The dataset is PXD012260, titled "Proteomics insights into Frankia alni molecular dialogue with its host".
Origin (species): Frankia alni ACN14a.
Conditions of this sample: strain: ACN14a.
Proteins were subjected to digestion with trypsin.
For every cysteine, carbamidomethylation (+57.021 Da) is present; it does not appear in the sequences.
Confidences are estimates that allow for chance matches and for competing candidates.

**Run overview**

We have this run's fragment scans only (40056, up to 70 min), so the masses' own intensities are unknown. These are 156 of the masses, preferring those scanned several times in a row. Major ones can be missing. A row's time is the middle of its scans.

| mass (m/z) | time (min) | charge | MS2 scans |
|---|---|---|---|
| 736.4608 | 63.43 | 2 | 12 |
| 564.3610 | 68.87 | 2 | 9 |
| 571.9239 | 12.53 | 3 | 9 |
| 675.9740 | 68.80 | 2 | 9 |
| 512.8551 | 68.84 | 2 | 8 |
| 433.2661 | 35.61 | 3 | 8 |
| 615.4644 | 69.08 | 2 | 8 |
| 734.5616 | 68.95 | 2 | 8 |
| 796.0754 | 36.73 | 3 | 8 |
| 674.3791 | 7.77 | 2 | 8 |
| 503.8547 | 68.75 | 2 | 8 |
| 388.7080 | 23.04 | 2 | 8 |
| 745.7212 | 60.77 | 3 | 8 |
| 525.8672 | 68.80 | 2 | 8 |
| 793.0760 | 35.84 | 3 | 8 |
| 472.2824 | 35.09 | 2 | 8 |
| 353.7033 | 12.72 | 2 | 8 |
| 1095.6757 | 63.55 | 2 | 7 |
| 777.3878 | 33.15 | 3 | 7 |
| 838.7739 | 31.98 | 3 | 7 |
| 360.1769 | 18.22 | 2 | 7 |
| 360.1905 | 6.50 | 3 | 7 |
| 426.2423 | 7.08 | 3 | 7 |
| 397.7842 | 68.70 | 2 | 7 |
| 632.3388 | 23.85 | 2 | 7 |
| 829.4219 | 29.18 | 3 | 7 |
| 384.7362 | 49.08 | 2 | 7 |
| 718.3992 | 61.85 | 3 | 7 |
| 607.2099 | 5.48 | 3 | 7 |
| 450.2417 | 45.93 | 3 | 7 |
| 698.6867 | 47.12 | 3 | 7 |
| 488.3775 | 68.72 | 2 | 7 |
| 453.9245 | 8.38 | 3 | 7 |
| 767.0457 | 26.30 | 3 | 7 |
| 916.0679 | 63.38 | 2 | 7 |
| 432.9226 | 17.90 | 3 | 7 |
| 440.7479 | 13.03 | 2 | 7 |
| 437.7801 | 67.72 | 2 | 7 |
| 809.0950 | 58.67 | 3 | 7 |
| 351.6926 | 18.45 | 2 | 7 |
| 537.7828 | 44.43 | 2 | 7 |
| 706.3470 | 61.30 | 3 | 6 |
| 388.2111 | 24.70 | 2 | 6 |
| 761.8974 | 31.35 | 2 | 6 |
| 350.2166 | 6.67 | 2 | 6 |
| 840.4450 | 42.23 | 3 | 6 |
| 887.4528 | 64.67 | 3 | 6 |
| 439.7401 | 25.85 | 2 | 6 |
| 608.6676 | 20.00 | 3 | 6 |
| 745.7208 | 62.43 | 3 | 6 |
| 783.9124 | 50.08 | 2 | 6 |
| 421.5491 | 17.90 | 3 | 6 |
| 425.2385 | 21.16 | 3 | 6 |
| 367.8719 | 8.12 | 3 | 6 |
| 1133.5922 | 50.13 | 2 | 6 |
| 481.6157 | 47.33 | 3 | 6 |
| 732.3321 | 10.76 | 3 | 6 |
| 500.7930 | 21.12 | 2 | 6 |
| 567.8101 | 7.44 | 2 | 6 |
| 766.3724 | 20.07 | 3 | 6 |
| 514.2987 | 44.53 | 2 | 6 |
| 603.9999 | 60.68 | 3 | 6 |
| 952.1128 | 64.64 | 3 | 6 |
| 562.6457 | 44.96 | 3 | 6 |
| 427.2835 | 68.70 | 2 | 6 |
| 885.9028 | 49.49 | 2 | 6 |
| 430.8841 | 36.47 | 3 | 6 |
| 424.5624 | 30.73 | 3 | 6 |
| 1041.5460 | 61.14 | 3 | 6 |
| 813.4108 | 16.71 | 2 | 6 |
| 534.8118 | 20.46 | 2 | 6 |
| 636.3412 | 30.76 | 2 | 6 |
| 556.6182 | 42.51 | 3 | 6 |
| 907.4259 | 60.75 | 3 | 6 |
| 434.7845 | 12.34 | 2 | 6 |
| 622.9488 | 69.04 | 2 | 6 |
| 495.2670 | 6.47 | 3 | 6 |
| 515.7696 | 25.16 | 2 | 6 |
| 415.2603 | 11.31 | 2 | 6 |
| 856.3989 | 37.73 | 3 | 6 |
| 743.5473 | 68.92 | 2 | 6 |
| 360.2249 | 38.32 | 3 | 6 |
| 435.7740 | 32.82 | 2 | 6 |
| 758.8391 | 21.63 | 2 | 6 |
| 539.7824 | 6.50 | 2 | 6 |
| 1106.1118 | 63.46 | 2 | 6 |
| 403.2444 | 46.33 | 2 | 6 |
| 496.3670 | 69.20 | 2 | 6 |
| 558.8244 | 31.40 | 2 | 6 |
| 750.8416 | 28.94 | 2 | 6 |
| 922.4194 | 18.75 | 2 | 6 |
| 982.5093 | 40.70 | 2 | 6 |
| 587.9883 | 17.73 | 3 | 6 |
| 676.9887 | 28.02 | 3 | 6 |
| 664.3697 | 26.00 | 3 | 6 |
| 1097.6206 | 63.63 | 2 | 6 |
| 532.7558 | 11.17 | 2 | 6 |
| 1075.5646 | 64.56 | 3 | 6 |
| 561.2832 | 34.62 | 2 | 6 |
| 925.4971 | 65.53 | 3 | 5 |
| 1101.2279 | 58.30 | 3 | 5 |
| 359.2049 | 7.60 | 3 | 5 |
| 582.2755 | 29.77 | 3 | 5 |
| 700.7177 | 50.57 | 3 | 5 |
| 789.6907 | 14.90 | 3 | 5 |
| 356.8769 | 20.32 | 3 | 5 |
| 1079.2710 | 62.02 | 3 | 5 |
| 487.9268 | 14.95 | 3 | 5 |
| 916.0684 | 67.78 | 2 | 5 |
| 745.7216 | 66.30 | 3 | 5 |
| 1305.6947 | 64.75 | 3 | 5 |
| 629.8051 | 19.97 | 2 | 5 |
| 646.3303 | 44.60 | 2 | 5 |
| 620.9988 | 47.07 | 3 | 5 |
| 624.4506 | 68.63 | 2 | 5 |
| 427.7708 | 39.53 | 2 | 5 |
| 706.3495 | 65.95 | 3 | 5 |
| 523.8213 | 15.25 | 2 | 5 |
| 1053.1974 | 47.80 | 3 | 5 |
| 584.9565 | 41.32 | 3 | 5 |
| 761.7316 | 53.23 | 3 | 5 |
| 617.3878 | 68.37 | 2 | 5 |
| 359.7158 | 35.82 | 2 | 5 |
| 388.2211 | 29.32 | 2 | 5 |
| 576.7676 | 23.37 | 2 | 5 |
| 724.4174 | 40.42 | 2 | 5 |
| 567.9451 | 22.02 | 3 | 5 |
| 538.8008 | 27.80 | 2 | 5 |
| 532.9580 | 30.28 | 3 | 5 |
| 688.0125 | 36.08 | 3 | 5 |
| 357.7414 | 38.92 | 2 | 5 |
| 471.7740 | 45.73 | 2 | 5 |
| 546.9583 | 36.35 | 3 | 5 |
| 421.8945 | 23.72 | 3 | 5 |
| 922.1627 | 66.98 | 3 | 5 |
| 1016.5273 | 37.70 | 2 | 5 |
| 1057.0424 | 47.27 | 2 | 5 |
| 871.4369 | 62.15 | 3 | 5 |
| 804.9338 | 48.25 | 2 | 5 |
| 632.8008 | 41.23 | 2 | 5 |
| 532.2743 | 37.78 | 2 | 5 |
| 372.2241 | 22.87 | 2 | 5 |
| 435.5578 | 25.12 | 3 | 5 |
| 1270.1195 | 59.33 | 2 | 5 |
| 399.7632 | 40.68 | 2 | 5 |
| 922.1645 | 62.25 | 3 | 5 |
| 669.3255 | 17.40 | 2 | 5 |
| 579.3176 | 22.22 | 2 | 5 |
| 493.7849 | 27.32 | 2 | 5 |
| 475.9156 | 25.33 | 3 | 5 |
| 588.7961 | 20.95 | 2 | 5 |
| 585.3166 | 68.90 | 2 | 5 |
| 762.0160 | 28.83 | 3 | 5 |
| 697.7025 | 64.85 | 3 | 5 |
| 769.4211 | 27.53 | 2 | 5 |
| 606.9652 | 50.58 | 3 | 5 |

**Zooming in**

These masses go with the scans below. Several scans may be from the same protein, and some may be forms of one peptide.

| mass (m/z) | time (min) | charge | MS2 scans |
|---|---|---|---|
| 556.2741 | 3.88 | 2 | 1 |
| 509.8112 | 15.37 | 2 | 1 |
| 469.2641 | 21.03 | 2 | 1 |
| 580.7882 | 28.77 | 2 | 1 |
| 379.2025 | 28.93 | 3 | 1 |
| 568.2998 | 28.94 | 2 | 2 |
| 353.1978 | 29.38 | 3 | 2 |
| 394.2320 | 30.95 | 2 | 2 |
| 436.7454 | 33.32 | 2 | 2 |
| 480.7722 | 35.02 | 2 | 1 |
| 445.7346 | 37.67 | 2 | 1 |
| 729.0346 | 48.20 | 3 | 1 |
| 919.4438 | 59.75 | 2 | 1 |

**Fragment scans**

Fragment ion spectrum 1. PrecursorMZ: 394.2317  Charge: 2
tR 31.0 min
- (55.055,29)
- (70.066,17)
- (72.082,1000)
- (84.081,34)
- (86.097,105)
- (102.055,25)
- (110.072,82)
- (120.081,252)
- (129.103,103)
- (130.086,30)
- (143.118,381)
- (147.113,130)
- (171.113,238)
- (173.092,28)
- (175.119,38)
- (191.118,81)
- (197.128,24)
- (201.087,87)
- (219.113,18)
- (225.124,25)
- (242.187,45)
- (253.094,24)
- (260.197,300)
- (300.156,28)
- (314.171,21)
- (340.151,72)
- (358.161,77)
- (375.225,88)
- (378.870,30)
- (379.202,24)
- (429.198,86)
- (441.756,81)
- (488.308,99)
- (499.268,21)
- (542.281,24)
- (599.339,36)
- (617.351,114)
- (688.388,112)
Peptide: VAELDLK
Chance of being right: 99%
Competing matches: none in contention
Source protein: Pup--protein ligase (pafA, Q0RLT2)
What each peak is: 72.082 immonium V | 84.081 immonium K-NH3 | 86.097 immonium L/I | 102.055 immonium E | 129.103 y1-H2O | 130.086 y1-NH3 | 143.118 a2 | 147.113 y1 | 171.113 b2 | 173.092 int AE-CO | 201.087 int AE | 242.187 y2-H2O | 260.197 y2 | 300.156 b3 | 314.171 int AEL | 340.151 int ELD-H2O | 358.161 int ELD | 375.225 y3 | 429.198 int AELD | 488.308 y4 | 599.339 y5-H2O | 617.351 y5 | 688.388 y6

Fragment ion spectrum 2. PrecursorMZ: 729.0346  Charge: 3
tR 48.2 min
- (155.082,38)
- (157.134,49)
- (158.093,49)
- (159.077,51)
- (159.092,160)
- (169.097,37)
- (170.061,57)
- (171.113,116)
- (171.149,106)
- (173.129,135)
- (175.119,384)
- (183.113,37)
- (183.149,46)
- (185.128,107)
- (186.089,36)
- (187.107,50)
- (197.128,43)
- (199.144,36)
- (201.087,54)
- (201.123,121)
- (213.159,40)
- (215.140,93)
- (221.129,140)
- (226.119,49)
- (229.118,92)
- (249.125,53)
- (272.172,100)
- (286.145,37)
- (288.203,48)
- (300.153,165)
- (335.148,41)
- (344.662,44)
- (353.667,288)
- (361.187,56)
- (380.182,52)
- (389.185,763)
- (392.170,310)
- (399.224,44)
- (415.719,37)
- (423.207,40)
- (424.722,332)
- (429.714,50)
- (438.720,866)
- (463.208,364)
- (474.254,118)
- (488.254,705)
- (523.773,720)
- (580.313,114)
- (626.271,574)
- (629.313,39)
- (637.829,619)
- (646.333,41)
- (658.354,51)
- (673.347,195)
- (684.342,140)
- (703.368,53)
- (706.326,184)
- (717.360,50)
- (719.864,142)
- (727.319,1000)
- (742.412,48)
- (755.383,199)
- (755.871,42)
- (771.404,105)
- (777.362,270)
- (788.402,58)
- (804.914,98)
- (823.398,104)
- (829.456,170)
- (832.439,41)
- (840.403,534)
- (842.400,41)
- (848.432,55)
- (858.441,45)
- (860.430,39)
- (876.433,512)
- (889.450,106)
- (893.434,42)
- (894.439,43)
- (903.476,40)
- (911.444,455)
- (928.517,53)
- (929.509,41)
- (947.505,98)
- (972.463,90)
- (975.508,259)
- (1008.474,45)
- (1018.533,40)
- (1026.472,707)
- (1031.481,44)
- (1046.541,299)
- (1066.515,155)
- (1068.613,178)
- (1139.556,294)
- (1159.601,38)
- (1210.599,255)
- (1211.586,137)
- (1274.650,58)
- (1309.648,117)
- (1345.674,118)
Peptide: ERHPADAVVALDALTYAGCR
Chance of being right: 98%
Competing matches: none in contention
Source protein: dTDP-glucose 4,6-dehydratase (strE, Q0RH42)
What each peak is: 157.134 int AL-CO | 158.093 y1-NH3 | 169.097 int PA | 171.113 int AV | 171.149 int VV-CO | 175.119 y1 | 185.128 int AL | 197.128 int LT-H2O | 199.144 int VV | 201.123 int LD-CO | 215.140 int LT | 229.118 int LD | 300.153 int ALD | 335.148 y2 | 344.662 b6-H2O++ | 353.667 b6++ | 380.182 b7-H2O++ | 389.185 b7++ | 392.170 y3 | 399.224 int VALD | 423.207 b3 | 429.714 b8-H2O++ | 438.720 b8++ | 463.208 y4 | 488.254 b9++ | 523.773 b10++ | 580.313 b11++ | 626.271 y5 | 629.313 b12-NH3++ | 637.829 b12++ | 646.333 y12-H2O++ | 673.347 b13++ | 706.326 b6 | 727.319 y6 | 771.404 b15-H2O++ | 777.362 b7 | 840.403 y7 | 848.432 a8 | 876.433 b8 | 893.434 y8-H2O | 894.439 y8-H2O isotope | 911.444 y8 | 947.505 a9 | 975.508 b9 | 1026.472 y9 | 1046.541 b10 | 1139.556 y10 | 1210.599 y11 | 1274.650 b12 | 1309.648 y12 | 1345.674 b13

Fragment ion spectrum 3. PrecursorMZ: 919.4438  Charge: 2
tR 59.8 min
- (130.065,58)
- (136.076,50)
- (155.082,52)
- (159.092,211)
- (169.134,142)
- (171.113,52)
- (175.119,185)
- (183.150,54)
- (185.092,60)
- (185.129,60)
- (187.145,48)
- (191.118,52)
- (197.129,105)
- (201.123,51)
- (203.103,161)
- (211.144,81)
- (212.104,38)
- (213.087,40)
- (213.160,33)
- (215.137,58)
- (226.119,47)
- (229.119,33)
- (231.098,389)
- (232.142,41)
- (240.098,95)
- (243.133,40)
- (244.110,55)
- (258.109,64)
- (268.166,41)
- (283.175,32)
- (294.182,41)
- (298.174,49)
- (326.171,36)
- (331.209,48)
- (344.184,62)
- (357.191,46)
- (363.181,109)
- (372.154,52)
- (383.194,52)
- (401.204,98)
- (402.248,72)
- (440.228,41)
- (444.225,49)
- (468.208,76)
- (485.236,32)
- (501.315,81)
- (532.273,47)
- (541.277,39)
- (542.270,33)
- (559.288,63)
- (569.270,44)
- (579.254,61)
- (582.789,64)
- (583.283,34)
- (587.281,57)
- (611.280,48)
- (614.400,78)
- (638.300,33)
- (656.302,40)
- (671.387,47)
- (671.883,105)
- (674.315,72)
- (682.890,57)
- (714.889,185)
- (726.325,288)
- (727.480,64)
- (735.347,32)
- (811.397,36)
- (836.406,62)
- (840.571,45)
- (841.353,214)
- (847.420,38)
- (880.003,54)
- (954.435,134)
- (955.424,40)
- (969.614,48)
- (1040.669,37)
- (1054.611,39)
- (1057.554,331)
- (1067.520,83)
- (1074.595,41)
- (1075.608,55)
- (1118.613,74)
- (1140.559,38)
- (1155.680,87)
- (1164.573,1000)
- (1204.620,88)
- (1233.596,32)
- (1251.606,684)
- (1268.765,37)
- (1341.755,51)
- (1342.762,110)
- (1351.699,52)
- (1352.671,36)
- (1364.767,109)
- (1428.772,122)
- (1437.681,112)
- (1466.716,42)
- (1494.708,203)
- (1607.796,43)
Peptide: TELGWSPLIDFSEGMR
Chance of being right: 99%
Competing matches: none in contention
Source protein: dTDP-glucose 4,6-dehydratase (strE, Q0RH42)
What each peak is: 159.092 immonium W | 171.113 int LG | 175.119 y1 | 183.150 int PL-CO | 185.092 int SP | 201.123 int ID-CO | 203.103 a2 | 211.144 int PL | 213.087 b2-H2O | 215.137 int EL-CO | 229.119 int ID | 231.098 b2 | 243.133 int EL | 244.110 int GW | 298.174 int SPL | 326.171 b3-H2O | 344.184 b3 | 357.191 int LGW | 363.181 y3 | 383.194 b4-H2O | 401.204 b4 | 444.225 int LGWS | 559.288 a5 | 569.270 b5-H2O | 579.254 y5 | 582.789 y10++ | 587.281 b5 | 656.302 b6-H2O | 674.315 b6 | 726.325 y6 | 841.353 y7 | 954.435 y8 | 1067.520 y9 | 1164.573 y10 | 1233.596 y11-H2O | 1251.606 y11 | 1437.681 y12 | 1494.708 y13 | 1607.796 y14
Probably co-isolated: TTDHGVTVSLESGTTIDAELLLVAVGR (3+), giving 232.142 y2 | 331.209 y3 | 402.248 y4 | 501.315 y5 | 611.280 b6 | 614.400 y6 | 727.480 y7 | 811.397 b8 | 840.571 y8 | 969.614 y9 | 1140.559 b11 | 1155.680 y11 | 1268.765 y12

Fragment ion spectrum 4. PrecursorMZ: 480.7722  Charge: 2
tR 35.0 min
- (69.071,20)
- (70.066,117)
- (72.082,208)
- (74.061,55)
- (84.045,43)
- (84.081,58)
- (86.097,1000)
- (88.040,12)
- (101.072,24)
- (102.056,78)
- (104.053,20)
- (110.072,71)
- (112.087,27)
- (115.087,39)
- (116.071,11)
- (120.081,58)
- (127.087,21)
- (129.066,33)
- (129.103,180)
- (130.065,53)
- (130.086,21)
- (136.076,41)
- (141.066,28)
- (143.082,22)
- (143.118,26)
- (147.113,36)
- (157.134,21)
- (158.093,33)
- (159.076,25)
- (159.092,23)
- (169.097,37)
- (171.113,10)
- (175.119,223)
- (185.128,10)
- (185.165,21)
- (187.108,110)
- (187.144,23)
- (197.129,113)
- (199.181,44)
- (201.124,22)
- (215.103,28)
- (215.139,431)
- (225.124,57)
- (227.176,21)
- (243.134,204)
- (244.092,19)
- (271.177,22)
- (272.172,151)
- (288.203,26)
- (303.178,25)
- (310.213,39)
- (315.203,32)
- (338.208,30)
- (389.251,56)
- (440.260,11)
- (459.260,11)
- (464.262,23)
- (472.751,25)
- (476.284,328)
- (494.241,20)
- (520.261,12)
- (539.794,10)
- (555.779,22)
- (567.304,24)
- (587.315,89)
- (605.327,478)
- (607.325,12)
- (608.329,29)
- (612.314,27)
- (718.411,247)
Peptide: ELIESTLR
Chance of being right: 99%
Competing matches: none in contention
Source protein: dTDP-glucose 4,6-dehydratase (strE, Q0RH42)
What each peak is: 74.061 immonium T | 84.045 immonium E-H2O | 86.097 immonium L/I | 102.056 a1 | 112.087 immonium R-NH3 | 158.093 y1-NH3 | 175.119 y1 | 199.181 int LI-CO | 215.139 a2 | 225.124 b2-H2O | 227.176 int LI | 243.134 b2 | 271.177 y2-NH3 | 288.203 y2 | 338.208 b3-H2O | 389.251 y3 | 459.260 y4-NH3 | 476.284 y4 | 587.315 y5-H2O | 605.327 y5 | 718.411 y6

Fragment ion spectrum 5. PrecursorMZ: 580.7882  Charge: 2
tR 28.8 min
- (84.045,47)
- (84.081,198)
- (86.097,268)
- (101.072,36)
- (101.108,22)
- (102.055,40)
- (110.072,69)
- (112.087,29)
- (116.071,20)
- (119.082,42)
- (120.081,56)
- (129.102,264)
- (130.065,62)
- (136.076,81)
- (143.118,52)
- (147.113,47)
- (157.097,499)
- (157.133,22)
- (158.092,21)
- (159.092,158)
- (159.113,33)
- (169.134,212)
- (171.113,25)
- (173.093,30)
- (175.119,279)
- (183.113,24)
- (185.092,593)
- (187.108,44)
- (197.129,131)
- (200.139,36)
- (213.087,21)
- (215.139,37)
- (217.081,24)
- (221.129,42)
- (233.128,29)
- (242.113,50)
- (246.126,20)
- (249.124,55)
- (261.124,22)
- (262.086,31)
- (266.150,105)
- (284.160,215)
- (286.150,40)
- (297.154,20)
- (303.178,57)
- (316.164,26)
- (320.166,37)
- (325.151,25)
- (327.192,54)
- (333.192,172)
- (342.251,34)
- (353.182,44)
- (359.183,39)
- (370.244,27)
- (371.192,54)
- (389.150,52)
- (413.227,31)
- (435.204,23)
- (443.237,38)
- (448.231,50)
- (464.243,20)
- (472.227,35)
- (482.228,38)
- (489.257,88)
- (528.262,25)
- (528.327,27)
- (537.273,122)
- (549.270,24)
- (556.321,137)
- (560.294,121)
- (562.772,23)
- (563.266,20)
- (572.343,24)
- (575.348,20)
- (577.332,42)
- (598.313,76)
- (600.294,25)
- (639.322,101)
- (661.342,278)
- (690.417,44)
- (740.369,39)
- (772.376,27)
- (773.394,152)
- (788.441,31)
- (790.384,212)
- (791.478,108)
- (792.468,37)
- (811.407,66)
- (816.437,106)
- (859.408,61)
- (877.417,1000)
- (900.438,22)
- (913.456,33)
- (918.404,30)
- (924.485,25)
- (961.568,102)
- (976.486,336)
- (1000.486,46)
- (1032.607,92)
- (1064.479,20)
Peptide: SPVSETAWQR
Chance of being right: 99%
Competing matches: none in contention
Source protein: dTDP-glucose 4,6-dehydratase (strE, Q0RH42)
What each peak is: 84.045 immonium E-H2O | 101.072 immonium Q | 102.055 immonium E | 112.087 immonium R-NH3 | 157.097 a2 | 158.092 y1-NH3 | 159.092 immonium W | 159.113 int VS-CO | 169.134 int PV-CO | 173.093 int TA | 175.119 y1 | 185.092 b2 | 187.108 int VS | 197.129 int PV | 217.081 int SE | 266.150 b3-H2O | 284.160 b3 | 286.150 y2-NH3 | 303.178 y2 | 353.182 b4-H2O | 371.192 b4 | 472.227 y3-NH3 | 482.228 b5-H2O | 489.257 y3 | 528.262 y9-H2O++ | 537.273 y9++ | 560.294 y4 | 661.342 y5 | 772.376 y6-H2O | 790.384 y6 | 859.408 y7-H2O | 877.417 y7 | 976.486 y8
Probably co-isolated: RSAGALPYLATPEHTR (3+), giving 413.227 y3 | 443.237 b5 | 556.321 b6 | 639.322 y5 | 740.369 y6 | 811.407 y7 | 816.437 b8 | 924.485 y8

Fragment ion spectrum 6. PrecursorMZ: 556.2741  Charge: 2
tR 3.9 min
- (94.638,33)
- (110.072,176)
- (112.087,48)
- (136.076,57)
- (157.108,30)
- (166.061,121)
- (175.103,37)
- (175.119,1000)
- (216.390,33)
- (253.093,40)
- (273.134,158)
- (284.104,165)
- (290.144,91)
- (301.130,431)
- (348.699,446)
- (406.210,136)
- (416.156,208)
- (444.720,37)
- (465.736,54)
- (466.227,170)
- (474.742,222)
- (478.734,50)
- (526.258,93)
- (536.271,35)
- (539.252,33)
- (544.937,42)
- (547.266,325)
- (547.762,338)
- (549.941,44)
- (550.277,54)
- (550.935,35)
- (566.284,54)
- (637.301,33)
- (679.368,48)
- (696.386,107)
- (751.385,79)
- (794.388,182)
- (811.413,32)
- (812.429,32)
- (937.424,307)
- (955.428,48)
Peptide: YHDIHRDR
Chance of being right: 99%
Competing matches: none in contention
Source protein: Pup--protein ligase (pafA, Q0RLT2)
What each peak is: 110.072 immonium H | 112.087 immonium R-NH3 | 136.076 immonium Y | 157.108 y1-H2O | 175.119 y1 | 253.093 int HD | 273.134 a2 | 290.144 y2 | 301.130 b2 | 348.699 y5++ | 406.210 y6++ | 416.156 b3 | 465.736 y7-H2O++ | 466.227 y7-NH3++ | 474.742 y7++ | 547.266 precursor-H2O++ | 547.762 precursor-NH3++ | 566.284 y4-NH3 | 679.368 y5-NH3 | 696.386 y5 | 794.388 y6-NH3 | 811.413 y6 | 937.424 b7

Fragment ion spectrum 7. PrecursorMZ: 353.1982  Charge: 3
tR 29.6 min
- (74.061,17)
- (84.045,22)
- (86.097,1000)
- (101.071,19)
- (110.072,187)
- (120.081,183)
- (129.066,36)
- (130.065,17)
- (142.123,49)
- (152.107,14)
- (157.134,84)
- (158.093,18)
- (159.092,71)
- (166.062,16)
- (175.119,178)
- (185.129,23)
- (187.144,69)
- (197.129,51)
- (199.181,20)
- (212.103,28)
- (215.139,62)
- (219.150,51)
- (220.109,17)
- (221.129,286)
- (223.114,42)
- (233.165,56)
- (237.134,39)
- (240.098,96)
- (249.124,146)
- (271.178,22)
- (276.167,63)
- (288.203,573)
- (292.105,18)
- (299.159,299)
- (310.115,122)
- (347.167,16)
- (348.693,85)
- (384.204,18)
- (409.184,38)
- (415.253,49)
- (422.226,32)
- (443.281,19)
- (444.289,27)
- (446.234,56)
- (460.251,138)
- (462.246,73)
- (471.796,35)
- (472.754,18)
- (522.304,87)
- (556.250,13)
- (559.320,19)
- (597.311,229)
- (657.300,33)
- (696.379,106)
Peptide: ITFVHGDIR
Chance of being right: 99%
Competing matches: none in contention
Source protein: dTDP-glucose 4,6-dehydratase (strE, Q0RH42)
What each peak is: 74.061 immonium T | 86.097 immonium L/I | 110.072 immonium H | 120.081 immonium F | 158.093 y1-NH3 | 175.119 y1 | 187.144 a2 | 197.129 b2-H2O | 215.139 b2 | 221.129 int TF-CO | 237.134 int VH | 249.124 int TF | 271.178 y2-NH3 | 288.203 y2 | 299.159 y5++ | 310.115 int HGD | 348.693 y6++ | 384.204 int FVH | 409.184 int VHGD | 422.226 y7++ | 460.251 y4 | 472.754 y8++ | 597.311 y5 | 696.379 y6

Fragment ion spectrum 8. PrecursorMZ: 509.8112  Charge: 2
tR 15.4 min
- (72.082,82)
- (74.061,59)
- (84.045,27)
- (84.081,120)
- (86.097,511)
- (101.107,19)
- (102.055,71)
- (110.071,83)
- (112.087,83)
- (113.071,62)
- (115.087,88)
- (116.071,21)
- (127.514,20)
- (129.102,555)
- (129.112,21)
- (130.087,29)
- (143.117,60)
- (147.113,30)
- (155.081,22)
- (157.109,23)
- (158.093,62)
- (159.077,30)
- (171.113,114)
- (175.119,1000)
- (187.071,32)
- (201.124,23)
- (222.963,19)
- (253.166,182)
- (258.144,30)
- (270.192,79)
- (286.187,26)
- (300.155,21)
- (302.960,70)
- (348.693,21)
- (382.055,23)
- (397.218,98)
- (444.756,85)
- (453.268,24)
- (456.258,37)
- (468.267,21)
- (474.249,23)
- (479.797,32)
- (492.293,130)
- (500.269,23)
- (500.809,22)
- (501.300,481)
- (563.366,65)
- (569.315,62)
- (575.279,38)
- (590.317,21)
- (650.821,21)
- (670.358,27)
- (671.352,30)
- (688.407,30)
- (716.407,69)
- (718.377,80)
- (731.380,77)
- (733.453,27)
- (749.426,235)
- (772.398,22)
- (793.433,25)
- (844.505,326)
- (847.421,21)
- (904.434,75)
Peptide: LRGEFIKR
Chance of being right: 98%
Competing matches: none in contention
Source protein: Pup--protein ligase (pafA, Q0RLT2)
What each peak is: 84.045 immonium E-H2O | 84.081 immonium K-NH3 | 86.097 immonium L/I | 101.107 immonium K | 102.055 immonium E | 112.087 immonium R-NH3 | 129.112 immonium R | 157.109 y1-H2O | 158.093 y1-NH3 | 159.077 int GE-CO | 175.119 y1 | 187.071 int GE | 253.166 b2-NH3 | 270.192 b2 | 286.187 y2-NH3 | 444.756 y7-NH3++ | 453.268 y7++ | 456.258 b4 | 500.809 precursor-H2O++ | 501.300 precursor-NH3++ | 563.366 y4 | 716.407 b6 | 749.426 y6 | 844.505 b7

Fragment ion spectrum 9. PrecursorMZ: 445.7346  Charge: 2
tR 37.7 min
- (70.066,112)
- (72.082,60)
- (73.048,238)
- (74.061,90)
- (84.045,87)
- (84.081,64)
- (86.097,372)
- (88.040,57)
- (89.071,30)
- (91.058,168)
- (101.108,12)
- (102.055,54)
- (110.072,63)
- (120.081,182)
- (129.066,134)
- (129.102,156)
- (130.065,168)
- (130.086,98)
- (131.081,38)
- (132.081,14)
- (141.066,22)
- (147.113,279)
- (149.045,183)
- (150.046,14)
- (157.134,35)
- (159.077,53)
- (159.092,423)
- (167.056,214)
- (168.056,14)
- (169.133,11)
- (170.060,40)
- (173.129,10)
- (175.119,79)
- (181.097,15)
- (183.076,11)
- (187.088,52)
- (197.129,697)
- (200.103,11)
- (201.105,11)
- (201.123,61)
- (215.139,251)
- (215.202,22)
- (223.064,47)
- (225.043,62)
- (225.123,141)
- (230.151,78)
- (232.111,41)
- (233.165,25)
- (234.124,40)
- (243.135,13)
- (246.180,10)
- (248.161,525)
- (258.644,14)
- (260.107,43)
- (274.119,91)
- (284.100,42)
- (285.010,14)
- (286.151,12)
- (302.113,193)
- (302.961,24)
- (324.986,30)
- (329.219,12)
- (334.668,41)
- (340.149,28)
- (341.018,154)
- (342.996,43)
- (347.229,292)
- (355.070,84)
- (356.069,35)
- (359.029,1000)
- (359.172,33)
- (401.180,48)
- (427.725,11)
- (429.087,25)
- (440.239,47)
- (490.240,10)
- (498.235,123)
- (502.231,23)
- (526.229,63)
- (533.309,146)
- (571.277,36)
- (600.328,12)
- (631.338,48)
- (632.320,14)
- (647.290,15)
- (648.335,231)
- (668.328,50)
Peptide: EIDWVTK
Chance of being right: 99%
Competing matches: none in contention
Source protein: Pup--protein ligase (pafA, Q0RLT2)
What each peak is: 72.082 immonium V | 74.061 immonium T | 84.045 immonium E-H2O | 84.081 immonium K-NH3 | 86.097 immonium L/I | 88.040 immonium D | 101.108 immonium K | 102.055 a1 | 129.102 y1-H2O | 130.086 y1-NH3 | 147.113 y1 | 159.092 immonium W | 215.139 a2 | 225.123 b2-H2O | 230.151 y2-H2O | 243.135 b2 | 248.161 y2 | 258.644 y4-NH3++ | 329.219 y3-H2O | 340.149 b3-H2O | 347.229 y3 | 401.180 int DWV | 502.231 int DWVT | 526.229 b4-H2O | 533.309 y4 | 648.335 y5
Probably co-isolated: CVVPTLPMGAHR (3+), giving 175.119 y1 | 260.107 b2 | 359.172 b3 | 440.239 y4 | 571.277 y5 | 668.328 y6

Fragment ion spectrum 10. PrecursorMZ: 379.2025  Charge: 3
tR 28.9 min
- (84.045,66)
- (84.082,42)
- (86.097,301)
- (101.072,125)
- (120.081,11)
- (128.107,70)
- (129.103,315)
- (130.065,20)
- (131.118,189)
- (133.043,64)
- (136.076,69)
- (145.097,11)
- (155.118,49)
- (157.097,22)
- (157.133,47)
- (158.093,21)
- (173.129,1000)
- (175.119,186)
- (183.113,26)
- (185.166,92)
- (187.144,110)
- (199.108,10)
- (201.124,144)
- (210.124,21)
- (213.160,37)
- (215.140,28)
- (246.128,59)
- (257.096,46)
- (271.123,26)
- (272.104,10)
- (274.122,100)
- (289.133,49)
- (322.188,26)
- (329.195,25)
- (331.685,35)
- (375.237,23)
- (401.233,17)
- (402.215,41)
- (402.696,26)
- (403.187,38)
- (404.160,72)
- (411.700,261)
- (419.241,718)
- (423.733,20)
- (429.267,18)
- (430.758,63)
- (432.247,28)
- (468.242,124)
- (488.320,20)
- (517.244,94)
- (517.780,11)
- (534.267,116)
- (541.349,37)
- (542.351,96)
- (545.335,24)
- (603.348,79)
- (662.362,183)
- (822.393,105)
Peptide: TVLCKDPFR
Chance of being right: 99%
Competing matches: none in contention
Source protein: Pup--protein ligase (pafA, Q0RLT2)
What each peak is: 84.082 immonium K-NH3 | 86.097 immonium L/I | 120.081 immonium F | 133.043 immonium C(cam) | 158.093 y1-NH3 | 173.129 a2 | 175.119 y1 | 183.113 b2-H2O | 185.166 int VL-CO | 201.124 b2 | 210.124 y3++ | 213.160 int VL | 246.128 int LC-CO | 274.122 int LC | 289.133 int CK | 322.188 y2 | 331.685 y5++ | 401.233 y3-H2O | 402.215 y3-NH3 | 402.696 y6-H2O++ | 403.187 y6-NH3++ | 404.160 int CKD | 411.700 y6++ | 419.241 y3 | 468.242 y7++ | 517.244 y4-NH3 | 517.780 y8++ | 534.267 y4 | 662.362 y5 | 822.393 y6

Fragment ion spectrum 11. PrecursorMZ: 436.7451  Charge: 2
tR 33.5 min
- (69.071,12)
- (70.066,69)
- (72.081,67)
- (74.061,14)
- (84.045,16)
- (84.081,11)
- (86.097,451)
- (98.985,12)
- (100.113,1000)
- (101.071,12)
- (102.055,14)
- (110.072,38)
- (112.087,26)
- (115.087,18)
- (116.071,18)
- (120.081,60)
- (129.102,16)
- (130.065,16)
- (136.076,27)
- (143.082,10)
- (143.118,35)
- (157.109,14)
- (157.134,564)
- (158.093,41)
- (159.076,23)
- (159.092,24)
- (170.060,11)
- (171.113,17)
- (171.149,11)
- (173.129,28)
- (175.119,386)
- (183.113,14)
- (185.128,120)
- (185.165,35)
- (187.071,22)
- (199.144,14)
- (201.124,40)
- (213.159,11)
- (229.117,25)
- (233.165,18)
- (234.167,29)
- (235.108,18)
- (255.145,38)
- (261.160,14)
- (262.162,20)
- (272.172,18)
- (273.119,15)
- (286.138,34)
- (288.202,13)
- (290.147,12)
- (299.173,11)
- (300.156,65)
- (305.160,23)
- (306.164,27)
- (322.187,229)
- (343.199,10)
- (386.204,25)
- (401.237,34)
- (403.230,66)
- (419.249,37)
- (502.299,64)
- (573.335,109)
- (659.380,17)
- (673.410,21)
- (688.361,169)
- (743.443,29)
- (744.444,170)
Peptide: AIDAVLDR
Chance of being right: 99%
Competing matches: none in contention
Source protein: dTDP-glucose 4,6-dehydratase (strE, Q0RH42)
What each peak is: 72.081 immonium V | 86.097 immonium L/I | 112.087 immonium R-NH3 | 143.118 int AV-CO | 157.109 y1-H2O | 157.134 a2 | 158.093 y1-NH3 | 159.076 int DA-CO | 171.113 int AV | 175.119 y1 | 185.128 b2 | 185.165 int VL-CO | 187.071 int DA | 201.124 int ID-CO | 213.159 int VL | 229.117 int ID | 273.119 y2-NH3 | 286.138 int DAV | 290.147 y2 | 300.156 b3 | 386.204 y3-NH3 | 403.230 y3 | 502.299 y4 | 573.335 y5 | 688.361 y6

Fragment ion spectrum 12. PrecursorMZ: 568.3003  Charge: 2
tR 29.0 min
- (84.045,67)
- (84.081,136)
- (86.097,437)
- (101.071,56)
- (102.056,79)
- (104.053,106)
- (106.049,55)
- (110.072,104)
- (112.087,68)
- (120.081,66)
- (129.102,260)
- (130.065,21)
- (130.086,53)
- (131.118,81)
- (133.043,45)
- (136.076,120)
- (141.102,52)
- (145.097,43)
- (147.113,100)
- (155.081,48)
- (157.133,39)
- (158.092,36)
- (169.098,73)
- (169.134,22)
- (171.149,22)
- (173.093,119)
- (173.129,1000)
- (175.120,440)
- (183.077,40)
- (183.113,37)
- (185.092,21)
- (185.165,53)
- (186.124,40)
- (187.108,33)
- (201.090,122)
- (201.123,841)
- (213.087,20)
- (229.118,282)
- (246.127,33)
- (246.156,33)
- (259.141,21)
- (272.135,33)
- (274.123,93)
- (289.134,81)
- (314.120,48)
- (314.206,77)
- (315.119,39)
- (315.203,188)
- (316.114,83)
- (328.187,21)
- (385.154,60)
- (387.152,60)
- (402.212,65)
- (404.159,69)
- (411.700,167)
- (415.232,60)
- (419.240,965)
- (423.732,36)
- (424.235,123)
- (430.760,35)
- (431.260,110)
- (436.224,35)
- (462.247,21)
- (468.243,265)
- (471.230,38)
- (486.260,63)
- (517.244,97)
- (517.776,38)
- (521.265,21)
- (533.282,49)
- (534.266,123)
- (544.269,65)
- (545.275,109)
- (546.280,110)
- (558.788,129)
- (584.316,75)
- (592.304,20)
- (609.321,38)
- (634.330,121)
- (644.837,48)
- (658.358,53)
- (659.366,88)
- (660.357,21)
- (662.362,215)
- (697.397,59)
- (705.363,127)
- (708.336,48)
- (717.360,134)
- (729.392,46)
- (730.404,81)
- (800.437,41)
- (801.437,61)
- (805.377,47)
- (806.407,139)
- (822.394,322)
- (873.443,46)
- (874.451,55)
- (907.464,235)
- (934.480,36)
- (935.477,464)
The same neutral mass as scan 10, at another charge and at about the same time. Shared peaks include that scan's y1, y3, y4, y5, y6, y6++, y7++ and y8++.
Peptide: TVLCKDPFR
Chance of being right: 99%
Competing matches: none in contention
Source protein: Pup--protein ligase (pafA, Q0RLT2)
What each peak is: 84.081 immonium K-NH3 | 86.097 immonium L/I | 112.087 immonium R-NH3 | 120.081 immonium F | 133.043 immonium C(cam) | 158.092 y1-NH3 | 173.129 a2 | 175.120 y1 | 183.113 b2-H2O | 185.092 int DP-CO | 201.123 b2 | 213.087 int DP | 246.127 int LC-CO | 274.123 int LC | 289.134 int CK | 314.206 b3 | 402.212 y3-NH3 | 404.159 int CKD | 411.700 y6++ | 419.240 y3 | 468.243 y7++ | 517.244 y4-NH3 | 517.776 y8++ | 534.266 y4 | 662.362 y5 | 717.360 b6 | 822.394 y6 | 935.477 y7
Probably co-isolated: RGDAAILMGNDATSTGR (3+), giving 471.230 b5 | 521.265 y5 | 584.316 b6 | 592.304 y6 | 697.397 b7

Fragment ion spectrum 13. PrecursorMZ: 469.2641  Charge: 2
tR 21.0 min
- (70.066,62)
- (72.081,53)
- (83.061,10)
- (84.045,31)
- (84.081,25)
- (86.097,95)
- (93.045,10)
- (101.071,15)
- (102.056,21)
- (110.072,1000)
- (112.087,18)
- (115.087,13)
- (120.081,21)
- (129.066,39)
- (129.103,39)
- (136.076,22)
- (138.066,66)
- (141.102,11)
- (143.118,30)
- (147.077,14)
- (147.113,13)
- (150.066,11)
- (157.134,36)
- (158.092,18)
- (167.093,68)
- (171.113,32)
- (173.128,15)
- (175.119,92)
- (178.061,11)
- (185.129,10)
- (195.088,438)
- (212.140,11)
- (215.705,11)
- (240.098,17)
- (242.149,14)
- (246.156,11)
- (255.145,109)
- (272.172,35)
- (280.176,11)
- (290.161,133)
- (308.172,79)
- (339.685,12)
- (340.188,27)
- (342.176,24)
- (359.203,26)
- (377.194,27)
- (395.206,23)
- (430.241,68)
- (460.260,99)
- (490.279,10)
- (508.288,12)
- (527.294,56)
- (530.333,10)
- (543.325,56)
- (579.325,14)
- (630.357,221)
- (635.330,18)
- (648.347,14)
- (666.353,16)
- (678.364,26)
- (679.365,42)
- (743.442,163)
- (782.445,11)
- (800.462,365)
Peptide: HGLSLASPR
Chance of being right: 99%
Competing matches: none in contention
Source protein: Pup--protein ligase (pafA, Q0RLT2)
What each peak is: 70.066 immonium P | 86.097 immonium L/I | 110.072 immonium H | 112.087 immonium R-NH3 | 143.118 int GL-CO | 157.134 int LA-CO | 158.092 y1-NH3 | 167.093 a2 | 171.113 int GL | 175.119 y1 | 185.129 int LA | 195.088 b2 | 255.145 y2-NH3 | 272.172 y2 | 280.176 a3 | 308.172 b3 | 342.176 y3-NH3 | 359.203 y3 | 377.194 b4-H2O | 395.206 b4 | 430.241 y4 | 460.260 precursor-H2O++ | 490.279 b5-H2O | 508.288 b5 | 543.325 y5 | 579.325 b6 | 630.357 y6 | 648.347 b7-H2O | 666.353 b7 | 743.442 y7 | 782.445 y8-H2O | 800.462 y8

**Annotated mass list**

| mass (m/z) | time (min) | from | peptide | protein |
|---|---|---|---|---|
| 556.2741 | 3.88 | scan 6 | YHDIHRDR | pafA |
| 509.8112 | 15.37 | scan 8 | LRGEFIKR | pafA |
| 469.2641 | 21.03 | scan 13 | HGLSLASPR | pafA |
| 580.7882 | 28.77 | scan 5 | SPVSETAWQR | strE |
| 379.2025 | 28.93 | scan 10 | TVLCKDPFR | pafA |
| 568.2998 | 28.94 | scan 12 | TVLCKDPFR | pafA |
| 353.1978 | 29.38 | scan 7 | ITFVHGDIR | strE |
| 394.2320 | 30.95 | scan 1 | VAELDLK | pafA |
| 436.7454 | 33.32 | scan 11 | AIDAVLDR | strE |
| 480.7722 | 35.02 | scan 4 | ELIESTLR | strE |
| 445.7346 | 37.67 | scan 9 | EIDWVTK | pafA |
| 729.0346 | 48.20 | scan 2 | ERHPADAVVALDALTYAGCR | strE |
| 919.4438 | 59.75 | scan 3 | TELGWSPLIDFSEGMR | strE |

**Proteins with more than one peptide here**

- Scans 1, 6, 8, 9, 10, 12 and 13: 6 peptides of Pup--protein ligase (pafA, Q0RLT2). These scans cover residues 324-330, 341-364, 400-407 and 431-439 of its 452 residues.
- Scans 2, 3, 4, 5, 7 and 11: 6 peptides of dTDP-glucose 4,6-dehydratase (strE, Q0RH42). These scans cover residues 23-42, 52-60, 63-70, 226-233, 290-305 and 325-334 of its 334 residues.